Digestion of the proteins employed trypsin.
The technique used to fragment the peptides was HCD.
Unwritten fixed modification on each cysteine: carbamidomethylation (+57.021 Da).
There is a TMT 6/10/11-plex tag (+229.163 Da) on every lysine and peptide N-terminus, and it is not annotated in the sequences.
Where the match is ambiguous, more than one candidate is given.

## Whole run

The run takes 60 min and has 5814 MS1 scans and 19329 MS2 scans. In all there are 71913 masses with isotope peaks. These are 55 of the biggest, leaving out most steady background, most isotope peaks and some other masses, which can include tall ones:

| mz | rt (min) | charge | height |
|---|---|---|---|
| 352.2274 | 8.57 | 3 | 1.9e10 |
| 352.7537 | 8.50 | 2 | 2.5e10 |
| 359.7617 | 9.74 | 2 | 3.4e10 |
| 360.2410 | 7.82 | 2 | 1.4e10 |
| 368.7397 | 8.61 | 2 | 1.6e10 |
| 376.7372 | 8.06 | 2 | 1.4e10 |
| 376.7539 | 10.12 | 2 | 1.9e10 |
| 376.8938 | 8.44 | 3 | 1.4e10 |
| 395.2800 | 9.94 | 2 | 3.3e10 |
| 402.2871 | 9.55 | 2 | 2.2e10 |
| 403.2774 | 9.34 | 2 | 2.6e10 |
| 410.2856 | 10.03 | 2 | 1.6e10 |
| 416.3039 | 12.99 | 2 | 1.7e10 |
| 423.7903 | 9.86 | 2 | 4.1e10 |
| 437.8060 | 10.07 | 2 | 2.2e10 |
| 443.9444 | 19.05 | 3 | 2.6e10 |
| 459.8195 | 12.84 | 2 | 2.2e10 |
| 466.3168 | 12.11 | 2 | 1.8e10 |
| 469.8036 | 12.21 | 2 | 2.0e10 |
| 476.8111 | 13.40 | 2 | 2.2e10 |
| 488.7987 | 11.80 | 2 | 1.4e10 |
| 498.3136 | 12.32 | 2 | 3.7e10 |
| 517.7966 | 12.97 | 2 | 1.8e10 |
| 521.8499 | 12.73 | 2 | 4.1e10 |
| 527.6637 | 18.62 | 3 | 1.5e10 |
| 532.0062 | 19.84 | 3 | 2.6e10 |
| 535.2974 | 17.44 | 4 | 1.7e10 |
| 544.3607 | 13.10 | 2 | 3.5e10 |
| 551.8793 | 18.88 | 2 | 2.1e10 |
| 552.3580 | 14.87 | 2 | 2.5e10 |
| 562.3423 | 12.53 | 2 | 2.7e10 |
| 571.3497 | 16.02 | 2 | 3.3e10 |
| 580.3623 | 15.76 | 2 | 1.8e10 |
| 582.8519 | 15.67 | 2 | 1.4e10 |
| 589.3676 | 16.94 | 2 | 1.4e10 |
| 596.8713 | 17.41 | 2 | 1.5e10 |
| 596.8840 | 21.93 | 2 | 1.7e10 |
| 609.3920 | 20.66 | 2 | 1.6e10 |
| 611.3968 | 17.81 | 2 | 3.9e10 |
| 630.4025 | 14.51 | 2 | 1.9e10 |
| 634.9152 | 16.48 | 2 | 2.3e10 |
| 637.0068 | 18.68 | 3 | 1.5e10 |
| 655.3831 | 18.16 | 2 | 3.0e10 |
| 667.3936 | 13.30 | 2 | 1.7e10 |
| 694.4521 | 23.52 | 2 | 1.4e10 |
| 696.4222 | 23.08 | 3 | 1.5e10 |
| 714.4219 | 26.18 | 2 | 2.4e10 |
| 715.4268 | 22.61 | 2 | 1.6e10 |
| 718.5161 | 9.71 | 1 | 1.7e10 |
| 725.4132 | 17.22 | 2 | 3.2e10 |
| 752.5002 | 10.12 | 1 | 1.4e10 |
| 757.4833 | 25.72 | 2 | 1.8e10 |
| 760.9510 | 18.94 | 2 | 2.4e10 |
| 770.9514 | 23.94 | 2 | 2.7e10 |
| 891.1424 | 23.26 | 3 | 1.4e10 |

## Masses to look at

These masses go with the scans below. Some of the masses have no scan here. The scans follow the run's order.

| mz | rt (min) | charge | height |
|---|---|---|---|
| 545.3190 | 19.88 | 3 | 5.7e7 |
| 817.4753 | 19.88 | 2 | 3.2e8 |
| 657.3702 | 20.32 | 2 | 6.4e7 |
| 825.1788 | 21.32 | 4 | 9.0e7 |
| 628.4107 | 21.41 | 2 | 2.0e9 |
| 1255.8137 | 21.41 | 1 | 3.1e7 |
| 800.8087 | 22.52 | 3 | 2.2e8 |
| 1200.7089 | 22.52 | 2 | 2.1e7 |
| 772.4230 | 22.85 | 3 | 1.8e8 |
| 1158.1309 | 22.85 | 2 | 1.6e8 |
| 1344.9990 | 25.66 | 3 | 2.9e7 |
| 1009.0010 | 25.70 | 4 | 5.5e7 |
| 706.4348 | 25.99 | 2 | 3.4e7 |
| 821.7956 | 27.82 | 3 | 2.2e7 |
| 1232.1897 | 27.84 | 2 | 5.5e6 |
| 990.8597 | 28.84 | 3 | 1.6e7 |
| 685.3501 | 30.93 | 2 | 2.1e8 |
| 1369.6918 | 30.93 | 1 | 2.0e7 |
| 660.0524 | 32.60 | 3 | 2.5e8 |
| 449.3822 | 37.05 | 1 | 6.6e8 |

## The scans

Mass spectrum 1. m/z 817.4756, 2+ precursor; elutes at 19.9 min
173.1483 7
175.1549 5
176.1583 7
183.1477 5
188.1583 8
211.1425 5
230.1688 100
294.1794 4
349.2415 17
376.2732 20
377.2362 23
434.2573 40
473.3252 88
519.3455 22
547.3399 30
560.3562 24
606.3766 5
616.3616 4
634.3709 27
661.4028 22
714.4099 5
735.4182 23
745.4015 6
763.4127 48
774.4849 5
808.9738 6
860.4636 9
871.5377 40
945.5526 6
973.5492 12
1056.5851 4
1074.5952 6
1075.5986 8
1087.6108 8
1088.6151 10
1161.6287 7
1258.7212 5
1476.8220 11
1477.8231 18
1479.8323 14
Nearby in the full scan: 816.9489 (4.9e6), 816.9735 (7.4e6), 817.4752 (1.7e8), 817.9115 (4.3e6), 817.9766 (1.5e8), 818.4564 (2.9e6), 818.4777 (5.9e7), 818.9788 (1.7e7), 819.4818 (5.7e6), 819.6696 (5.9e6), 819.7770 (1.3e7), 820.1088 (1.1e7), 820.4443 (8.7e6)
What each peak is: 376.2732 (y(1) +K) | 473.3252 (y(2) +P) | 560.3562 (y(3) +S) | 661.4028 (y(4) +T) | 774.4849 (y(5) +L) | 871.5377 (y(6) +P) | 1087.6108 (y(8) +SE) | 377.2362 (b(1) +F) | 434.2573 (b(2) +G) | 547.3399 (b(3) +I) | 634.3709 (b(4) +S) | 763.4127 (b(5) +E) | 860.4636 (b(6) +P) | 973.5492 (b(7) +L) | 1074.5952 (b(8) +T) | 1161.6287 (b(9) +S) | 616.3616 (b(4)-H2O) | 745.4015 (b(5)-H2O) | 1056.5851 (b(8)-H2O) | 349.2415 (a(1)) | 519.3455 (a(3)) | 606.3766 (a(4)) | 735.4182 (a(5)) | 945.5526 (a(7)) | 183.1477 (PL-CO internal) | 211.1425 (PL internal) | 230.1688 (cleaved tag) | 1088.6151 (y(8)+i)
Best match: FGISEPLTSPK
Confidence: confident, 99%
Other candidates: nothing close

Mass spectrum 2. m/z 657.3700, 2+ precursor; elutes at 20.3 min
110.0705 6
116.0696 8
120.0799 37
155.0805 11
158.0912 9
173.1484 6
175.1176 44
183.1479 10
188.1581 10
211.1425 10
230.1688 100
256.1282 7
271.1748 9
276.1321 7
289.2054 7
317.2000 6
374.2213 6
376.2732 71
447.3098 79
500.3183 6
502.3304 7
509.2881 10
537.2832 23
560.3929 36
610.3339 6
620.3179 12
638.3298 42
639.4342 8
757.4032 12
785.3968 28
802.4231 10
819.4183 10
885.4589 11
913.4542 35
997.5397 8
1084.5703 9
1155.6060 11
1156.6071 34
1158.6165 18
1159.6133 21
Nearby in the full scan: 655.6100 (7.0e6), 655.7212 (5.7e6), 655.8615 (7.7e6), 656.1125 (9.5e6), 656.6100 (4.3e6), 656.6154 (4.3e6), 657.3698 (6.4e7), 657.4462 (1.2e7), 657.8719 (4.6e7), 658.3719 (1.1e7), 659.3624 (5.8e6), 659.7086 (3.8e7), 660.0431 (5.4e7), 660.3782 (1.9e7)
What each peak is: 175.1176 (y(1) +R) | 997.5397 (y(8)) | 317.2000 (b(1) +S) | 374.2213 (b(2) +G) | 537.2832 (b(3) +Y) | 638.3298 (b(4) +T) | 785.3968 (b(5) +F) | 913.4542 (b(6) +Q) | 158.0912 (y(1)-NH3) | 271.1748 (y(2)-NH3) | 620.3179 (b(4)-H2O) | 289.2054 (a(1)) | 509.2881 (a(3)) | 610.3339 (a(4)) | 757.4032 (a(5)) | 885.4589 (a(6)) | 120.0799 (imm(F)) | 230.1688 (cleaved tag)
Best match: SGYTFQLLR
Confidence: confident, 99%
Other candidates: nothing close

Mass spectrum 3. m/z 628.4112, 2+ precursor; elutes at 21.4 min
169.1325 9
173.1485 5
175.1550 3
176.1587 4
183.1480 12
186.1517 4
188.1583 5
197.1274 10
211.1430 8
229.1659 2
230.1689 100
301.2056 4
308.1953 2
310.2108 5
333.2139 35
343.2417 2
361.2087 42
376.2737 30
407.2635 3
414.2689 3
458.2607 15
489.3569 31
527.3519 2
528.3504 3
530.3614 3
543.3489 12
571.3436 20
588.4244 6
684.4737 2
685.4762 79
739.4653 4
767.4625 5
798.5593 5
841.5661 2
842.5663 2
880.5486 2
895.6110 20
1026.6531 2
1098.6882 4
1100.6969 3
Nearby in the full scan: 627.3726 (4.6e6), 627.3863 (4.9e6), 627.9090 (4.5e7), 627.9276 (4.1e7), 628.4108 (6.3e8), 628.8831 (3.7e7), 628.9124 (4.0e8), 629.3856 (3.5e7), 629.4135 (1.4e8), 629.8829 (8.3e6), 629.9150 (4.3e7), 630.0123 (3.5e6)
What each peak is: 376.2737 (y(1) +K) | 489.3569 (y(2) +I) | 588.4244 (y(3) +V) | 685.4762 (y(4) +P) | 343.2417 (y(4)²⁺) | 798.5593 (y(5) +I) | 895.6110 (y(6) +P) | 361.2087 (b(1) +M) | 458.2607 (b(2) +P) | 571.3436 (b(3) +I) | 767.4625 (b(5) +PV) | 880.5486 (b(6) +I) | 333.2139 (a(1)) | 543.3489 (a(3)) | 739.4653 (a(5)) | 169.1325 (PV-CO internal) | 183.1480 (PI-CO internal) | 197.1274 (PV internal) | 211.1430 (PI internal) | 308.1953 (PIP internal) | 310.2108 (IPV internal) | 407.2635 (PIPV internal) | 230.1689 (cleaved tag)
Best match: MPIPVIK
Confidence: confident, 99%
Other candidates: nothing close

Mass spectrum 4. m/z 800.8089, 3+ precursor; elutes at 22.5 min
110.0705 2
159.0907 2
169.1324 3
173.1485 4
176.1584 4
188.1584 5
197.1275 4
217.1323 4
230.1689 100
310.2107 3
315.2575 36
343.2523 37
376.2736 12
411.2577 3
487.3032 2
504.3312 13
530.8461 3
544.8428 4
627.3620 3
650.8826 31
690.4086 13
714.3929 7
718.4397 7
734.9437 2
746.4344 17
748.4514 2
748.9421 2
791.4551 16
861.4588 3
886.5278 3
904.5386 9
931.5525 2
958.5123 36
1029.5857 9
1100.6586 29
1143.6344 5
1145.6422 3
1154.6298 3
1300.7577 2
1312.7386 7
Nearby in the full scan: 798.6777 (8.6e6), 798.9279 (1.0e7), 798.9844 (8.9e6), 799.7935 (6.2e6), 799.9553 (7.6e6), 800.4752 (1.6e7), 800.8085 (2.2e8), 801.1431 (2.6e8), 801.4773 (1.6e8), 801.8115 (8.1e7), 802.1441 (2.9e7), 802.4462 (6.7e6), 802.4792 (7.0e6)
What each peak is: 376.2736 (y(1) +K) | 504.3312 (y(2) +Q) | 690.4086 (y(3) +W) | 791.4551 (y(4) +T) | 904.5386 (y(5) +I) | 1100.6586 (y(7) +PV) | 1312.7386 (y(9) +PD) | 1029.5857 (y(14)²⁺) | 343.2523 (b(1) +I) | 544.8428 (b(6)²⁺) | 1300.7577 (b(8) +PD) | 650.8826 (b(8)²⁺) | 748.9421 (b(10)²⁺ +PV) | 487.3032 (y(2)-NH3) | 886.5278 (y(5)-H2O) | 315.2575 (a(1)) | 169.1324 (PV-CO internal) | 197.1275 (PV internal) | 310.2107 (PVI internal) | 411.2577 (PVIT internal) | 627.3620 (GKPD internal) | 746.4344 (PFSGK internal) | 159.0907 (imm(W)) | 230.1689 (cleaved tag)
Best match: IPFSGKPDPVITWQK
Confidence: confident, 99%
Other candidates: nothing close

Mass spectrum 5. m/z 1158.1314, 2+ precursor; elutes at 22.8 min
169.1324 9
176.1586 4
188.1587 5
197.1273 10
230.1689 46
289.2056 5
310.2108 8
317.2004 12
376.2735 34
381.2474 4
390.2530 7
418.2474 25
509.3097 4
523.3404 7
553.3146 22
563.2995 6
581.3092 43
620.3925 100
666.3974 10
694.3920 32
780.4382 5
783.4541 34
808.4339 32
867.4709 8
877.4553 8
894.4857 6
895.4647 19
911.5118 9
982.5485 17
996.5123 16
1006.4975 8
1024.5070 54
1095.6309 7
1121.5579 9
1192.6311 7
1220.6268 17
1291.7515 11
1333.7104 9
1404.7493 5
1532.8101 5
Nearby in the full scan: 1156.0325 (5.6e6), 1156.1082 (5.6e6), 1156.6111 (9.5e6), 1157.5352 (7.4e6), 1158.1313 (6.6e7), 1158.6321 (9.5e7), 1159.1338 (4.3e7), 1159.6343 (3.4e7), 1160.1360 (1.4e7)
What each peak is: 376.2735 (y(1) +K) | 523.3404 (y(2) +F) | 620.3925 (y(3) +P) | 783.4541 (y(4) +Y) | 911.5118 (y(5) +Q) | 982.5485 (y(6) +A) | 1095.6309 (y(7) +I) | 1291.7515 (y(9) +PV) | 317.2004 (b(1) +S) | 418.2474 (b(2) +T) | 581.3092 (b(3) +Y) | 694.3920 (b(4) +L) | 808.4339 (b(5) +N) | 895.4647 (b(6) +S) | 1024.5070 (b(7) +E) | 1121.5579 (b(8) +P) | 1220.6268 (b(9) +V) | 1333.7104 (b(10) +I) | 1404.7493 (b(11) +A) | 1532.8101 (b(12) +Q) | 894.4857 (y(5)-NH3) | 563.2995 (b(3)-H2O) | 877.4553 (b(6)-H2O) | 1006.4975 (b(7)-H2O) | 289.2056 (a(1)) | 390.2530 (a(2)) | 553.3146 (a(3)) | 666.3974 (a(4)) | 780.4382 (a(5)) | 867.4709 (a(6)) | 996.5123 (a(7)) | 1192.6311 (a(9)) | 169.1324 (PV-CO internal) | 197.1273 (PV internal) | 310.2108 (PVI internal) | 381.2474 (PVIA internal) | 230.1689 (cleaved tag)
Best match: STYLNSEPVIAQYPFK
Confidence: confident, 99%
Other candidates: nothing close

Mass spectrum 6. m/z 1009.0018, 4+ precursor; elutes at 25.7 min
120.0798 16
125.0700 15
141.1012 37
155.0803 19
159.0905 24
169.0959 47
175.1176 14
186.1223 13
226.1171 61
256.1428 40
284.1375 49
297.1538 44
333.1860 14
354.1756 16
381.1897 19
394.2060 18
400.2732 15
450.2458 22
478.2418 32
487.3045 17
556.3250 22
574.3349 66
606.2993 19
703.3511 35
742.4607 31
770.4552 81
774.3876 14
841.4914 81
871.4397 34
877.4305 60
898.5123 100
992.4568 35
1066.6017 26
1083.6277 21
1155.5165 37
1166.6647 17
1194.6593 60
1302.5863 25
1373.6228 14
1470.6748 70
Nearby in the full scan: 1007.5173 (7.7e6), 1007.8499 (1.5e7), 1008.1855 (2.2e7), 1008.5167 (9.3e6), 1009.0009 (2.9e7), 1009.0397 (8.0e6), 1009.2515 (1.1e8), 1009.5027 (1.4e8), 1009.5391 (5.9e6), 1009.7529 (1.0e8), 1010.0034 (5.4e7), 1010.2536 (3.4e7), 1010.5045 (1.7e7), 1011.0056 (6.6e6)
What each peak is: 175.1176 (y(1) +R) | 333.1860 (y(3) +AS) | 877.4305 (y(8)) | 992.4568 (y(9) +D) | 1155.5165 (y(10) +Y) | 1302.5863 (y(11) +F) | 1373.6228 (y(12) +A) | 1470.6748 (y(13) +P) | 400.2732 (b(2) +GI) | 487.3045 (b(3) +S) | 574.3349 (b(4) +S) | 770.4552 (b(6) +PV) | 841.4914 (b(7) +A) | 898.5123 (b(8) +G) | 1066.6017 (b(10) +PA) | 1194.6593 (b(11) +Q) | 556.3250 (b(4)-H2O) | 742.4607 (a(6)) | 1166.6647 (a(11)) | 141.1012 (PA-CO internal) | 155.0803 (GP internal) | 169.0959 (PA internal) | 226.1171 (QP internal) | 256.1428 (PW-CO internal) | 284.1375 (PW internal) | 297.1538 (PAQ internal) | 354.1756 (GPAQ internal) | 381.1897 (PPW internal) | 394.2060 (PAQP internal) | 478.2418 (PPPW internal) | 606.2993 (PPWPQ internal) | 703.3511 (PPPWPQ internal) | 120.0798 (imm(F)) | 159.0905 (imm(W))
Best match: GISSPVAGPAQPPPWPQPAPWSQPAFYDSSEQIASR
Confidence: probable, 85%
Other candidates: GISSPVAGPAQPPPWPQPAPWSQPAFYDSSQEIASR, unlikely, 5%

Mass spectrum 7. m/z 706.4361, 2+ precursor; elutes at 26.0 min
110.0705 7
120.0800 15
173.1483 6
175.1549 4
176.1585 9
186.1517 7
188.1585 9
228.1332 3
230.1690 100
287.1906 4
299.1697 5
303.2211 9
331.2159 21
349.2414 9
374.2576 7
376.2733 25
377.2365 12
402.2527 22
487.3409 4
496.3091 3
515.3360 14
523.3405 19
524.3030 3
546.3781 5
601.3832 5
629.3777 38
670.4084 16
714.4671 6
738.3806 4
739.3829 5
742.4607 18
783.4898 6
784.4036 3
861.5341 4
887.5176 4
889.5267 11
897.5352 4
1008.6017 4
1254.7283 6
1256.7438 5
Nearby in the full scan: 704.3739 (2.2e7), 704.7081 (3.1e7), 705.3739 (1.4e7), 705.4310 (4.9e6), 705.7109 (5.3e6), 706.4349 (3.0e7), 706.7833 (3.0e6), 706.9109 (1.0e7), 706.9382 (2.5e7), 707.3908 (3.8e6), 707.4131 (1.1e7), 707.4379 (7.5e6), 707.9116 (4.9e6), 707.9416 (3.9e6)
What each peak is: 376.2733 (y(1) +K) | 523.3405 (y(2) +F) | 670.4084 (y(3) +F) | 783.4898 (y(4) +L) | 897.5352 (y(5) +N) | 331.2159 (b(1) +T) | 402.2527 (b(2) +A) | 515.3360 (b(3) +L) | 629.3777 (b(4) +N) | 742.4607 (b(5) +L) | 889.5267 (b(6) +F) | 303.2211 (a(1)) | 374.2576 (a(2)) | 487.3409 (a(3)) | 601.3832 (a(4)) | 714.4671 (a(5)) | 861.5341 (a(6)) | 228.1332 (LN internal) | 299.1697 (ALN internal) | 120.0800 (imm(F)) | 230.1690 (cleaved tag)
Best match: TALNLFFK
Confidence: confident, 99%
Other candidates: nothing close

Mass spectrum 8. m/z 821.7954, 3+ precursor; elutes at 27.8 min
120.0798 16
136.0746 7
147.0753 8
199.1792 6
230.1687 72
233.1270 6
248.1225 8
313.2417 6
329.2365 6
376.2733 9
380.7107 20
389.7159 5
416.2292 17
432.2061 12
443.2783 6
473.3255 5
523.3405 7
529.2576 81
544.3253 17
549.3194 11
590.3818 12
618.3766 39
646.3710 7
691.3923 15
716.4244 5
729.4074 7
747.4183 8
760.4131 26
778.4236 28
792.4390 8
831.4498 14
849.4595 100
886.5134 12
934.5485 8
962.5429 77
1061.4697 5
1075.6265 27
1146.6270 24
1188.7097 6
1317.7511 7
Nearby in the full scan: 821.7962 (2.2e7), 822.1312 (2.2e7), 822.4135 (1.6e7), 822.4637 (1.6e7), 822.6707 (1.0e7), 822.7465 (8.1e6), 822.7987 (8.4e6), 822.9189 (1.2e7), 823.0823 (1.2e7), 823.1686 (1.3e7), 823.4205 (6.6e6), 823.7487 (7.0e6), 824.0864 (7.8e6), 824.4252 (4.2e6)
What each peak is: 147.0753 (y(1) +Q) | 248.1225 (y(2) +T) | 432.2061 (y(4) +PS) | 529.2576 (y(5) +P) | 886.5134 (y(6) +K) | 1146.6270 (y(8) +PY) | 329.2365 (b(1) +V) | 443.2783 (b(2) +N) | 544.3253 (b(3) +T) | 691.3923 (b(4) +F) | 778.4236 (b(5) +S) | 849.4595 (b(6) +A) | 962.5429 (b(7) +L) | 1075.6265 (b(8) +L) | 1188.7097 (b(9) +L) | 1317.7511 (b(10) +E) | 760.4131 (b(5)-H2O) | 831.4498 (b(6)-H2O) | 934.5485 (a(7)) | 618.3766 (PYK internal) | 747.4183 (EPYK internal) | 120.0798 (imm(F)) | 136.0746 (imm(Y)) | 230.1687 (cleaved tag)
Best match: VNTFSALLLEPYKPPSTQ
Confidence: confident, 99%
Other candidates: nothing close

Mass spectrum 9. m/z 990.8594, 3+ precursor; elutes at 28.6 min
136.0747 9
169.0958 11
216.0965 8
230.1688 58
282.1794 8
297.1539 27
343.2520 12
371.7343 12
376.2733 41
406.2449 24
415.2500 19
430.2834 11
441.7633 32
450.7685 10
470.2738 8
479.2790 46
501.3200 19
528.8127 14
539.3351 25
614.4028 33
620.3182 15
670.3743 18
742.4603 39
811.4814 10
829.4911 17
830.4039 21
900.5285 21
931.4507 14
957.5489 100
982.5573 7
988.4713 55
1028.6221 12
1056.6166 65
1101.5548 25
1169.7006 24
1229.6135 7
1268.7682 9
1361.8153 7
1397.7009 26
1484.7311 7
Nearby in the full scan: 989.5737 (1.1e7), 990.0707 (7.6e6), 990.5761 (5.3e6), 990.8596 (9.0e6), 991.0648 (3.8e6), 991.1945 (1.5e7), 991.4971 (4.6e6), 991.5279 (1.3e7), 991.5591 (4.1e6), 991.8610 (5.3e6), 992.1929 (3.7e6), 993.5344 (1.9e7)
What each peak is: 376.2733 (y(1) +K) | 539.3351 (y(2) +Y) | 670.3743 (y(3) +M) | 830.4039 (y(4) +C) | 931.4507 (y(5) +T) | 988.4713 (y(6) +G) | 1101.5548 (y(7) +L) | 1229.6135 (y(8) +Q) | 1397.7009 (y(10) +PA) | 1484.7311 (y(11) +S) | 343.2520 (b(1) +I) | 430.2834 (b(2) +S) | 501.3200 (b(3) +A) | 614.4028 (b(4) +L) | 742.4603 (b(5) +Q) | 829.4911 (b(6) +S) | 900.5285 (b(7) +A) | 957.5489 (b(8) +G) | 1056.6166 (b(9) +V) | 1169.7006 (b(10) +I) | 1268.7682 (b(11) +V) | 811.4814 (b(6)-H2O) | 1028.6221 (a(9)) | 169.0958 (PA internal) | 216.0965 (QS internal) | 297.1539 (PAQ internal) | 136.0747 (imm(Y)) | 230.1688 (cleaved tag)
Best match: ISALQSAGVIVSMSPAQLGTCMYK
Confidence: confident, 99%
Other candidates: nothing close

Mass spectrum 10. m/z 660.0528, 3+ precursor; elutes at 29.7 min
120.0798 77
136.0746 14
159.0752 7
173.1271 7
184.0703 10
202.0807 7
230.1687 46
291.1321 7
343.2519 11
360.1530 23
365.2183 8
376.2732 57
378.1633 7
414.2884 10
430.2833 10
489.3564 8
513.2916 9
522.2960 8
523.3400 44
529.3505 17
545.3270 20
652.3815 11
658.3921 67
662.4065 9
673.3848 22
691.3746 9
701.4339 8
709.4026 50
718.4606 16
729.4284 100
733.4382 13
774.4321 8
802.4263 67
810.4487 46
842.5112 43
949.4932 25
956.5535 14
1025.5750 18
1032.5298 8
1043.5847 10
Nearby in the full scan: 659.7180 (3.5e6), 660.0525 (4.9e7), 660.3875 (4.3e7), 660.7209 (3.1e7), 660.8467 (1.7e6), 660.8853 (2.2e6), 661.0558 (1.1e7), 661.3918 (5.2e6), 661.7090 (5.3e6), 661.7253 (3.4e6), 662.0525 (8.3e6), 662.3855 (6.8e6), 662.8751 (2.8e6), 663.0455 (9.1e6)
What each peak is: 376.2732 (y(1) +K) | 489.3564 (y(2) +L) | 343.2519 (b(1) +I) | 658.3921 (b(4) +DIS) | 729.4284 (b(5) +A) | 842.5112 (b(6) +I) | 430.2833 (a(2)) | 701.4339 (a(5)) | 230.1687 (cleaved tag)
Best match: IDISAIM[Oxidation]SVNLSLK
Confidence: possible, 45%
Other candidates: other, possible, 55%

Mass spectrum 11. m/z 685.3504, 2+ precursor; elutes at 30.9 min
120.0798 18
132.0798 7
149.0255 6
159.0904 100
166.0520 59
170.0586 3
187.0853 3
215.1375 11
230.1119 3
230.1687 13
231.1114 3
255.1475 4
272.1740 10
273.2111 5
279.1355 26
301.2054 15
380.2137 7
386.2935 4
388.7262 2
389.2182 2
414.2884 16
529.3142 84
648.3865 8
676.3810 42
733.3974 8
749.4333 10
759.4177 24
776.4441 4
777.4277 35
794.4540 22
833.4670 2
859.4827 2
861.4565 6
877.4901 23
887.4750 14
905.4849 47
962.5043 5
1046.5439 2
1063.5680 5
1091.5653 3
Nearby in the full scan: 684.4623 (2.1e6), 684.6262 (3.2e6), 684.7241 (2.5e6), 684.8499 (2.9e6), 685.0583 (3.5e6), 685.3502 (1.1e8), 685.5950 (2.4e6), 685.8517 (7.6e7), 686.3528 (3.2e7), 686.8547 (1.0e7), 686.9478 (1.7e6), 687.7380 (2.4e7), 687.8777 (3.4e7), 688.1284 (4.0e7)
What each peak is: 166.0520 (y(1) +M[Oxidation]) | 279.1355 (y(2) +L) | 301.2054 (b(1) +A) | 414.2884 (b(2) +L) | 529.3142 (b(3) +D) | 676.3810 (b(4) +F) | 777.4277 (b(5) +T) | 905.4849 (b(6) +Q) | 1091.5653 (b(7) +W) | 215.1375 (y(2)-CH4SO) | 759.4177 (b(5)-H2O) | 887.4750 (b(6)-H2O) | 273.2111 (a(1)) | 386.2935 (a(2)) | 648.3865 (a(4)) | 749.4333 (a(5)) | 877.4901 (a(6)) | 1063.5680 (a(7)) | 230.1119 (TQ internal) | 120.0798 (imm(F)) | 159.0904 (imm(W)) | 230.1687 (cleaved tag)
Best match: ALDFTQWLM[Oxidation]
Confidence: confident, 99%
Other candidates: nothing close

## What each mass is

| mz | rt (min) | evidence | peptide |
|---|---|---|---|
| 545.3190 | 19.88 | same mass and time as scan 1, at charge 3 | FGISEPLTSPK |
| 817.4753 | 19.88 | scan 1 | FGISEPLTSPK |
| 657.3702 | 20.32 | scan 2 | SGYTFQLLR |
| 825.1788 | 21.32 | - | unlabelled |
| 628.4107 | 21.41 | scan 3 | MPIPVIK |
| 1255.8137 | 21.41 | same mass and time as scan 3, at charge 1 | MPIPVIK |
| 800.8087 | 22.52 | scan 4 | IPFSGKPDPVITWQK |
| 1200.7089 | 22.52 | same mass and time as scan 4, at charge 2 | IPFSGKPDPVITWQK |
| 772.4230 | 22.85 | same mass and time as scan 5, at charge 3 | STYLNSEPVIAQYPFK |
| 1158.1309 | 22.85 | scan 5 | STYLNSEPVIAQYPFK |
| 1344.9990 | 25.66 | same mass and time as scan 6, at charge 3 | GISSPVAGPAQPPPWPQPAPWSQPAFYDSSEQIASR |
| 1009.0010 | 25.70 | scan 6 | GISSPVAGPAQPPPWPQPAPWSQPAFYDSSEQIASR |
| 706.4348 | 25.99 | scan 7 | TALNLFFK |
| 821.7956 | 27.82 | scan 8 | VNTFSALLLEPYKPPSTQ |
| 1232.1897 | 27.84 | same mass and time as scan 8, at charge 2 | VNTFSALLLEPYKPPSTQ |
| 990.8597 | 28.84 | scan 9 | ISALQSAGVIVSMSPAQLGTCMYK |
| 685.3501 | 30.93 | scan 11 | ALDFTQWLM[Oxidation] |
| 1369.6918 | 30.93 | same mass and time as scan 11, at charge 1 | ALDFTQWLM[Oxidation] |
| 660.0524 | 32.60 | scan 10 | IDISAIM[Oxidation]SVNLSLK (only a guess) |
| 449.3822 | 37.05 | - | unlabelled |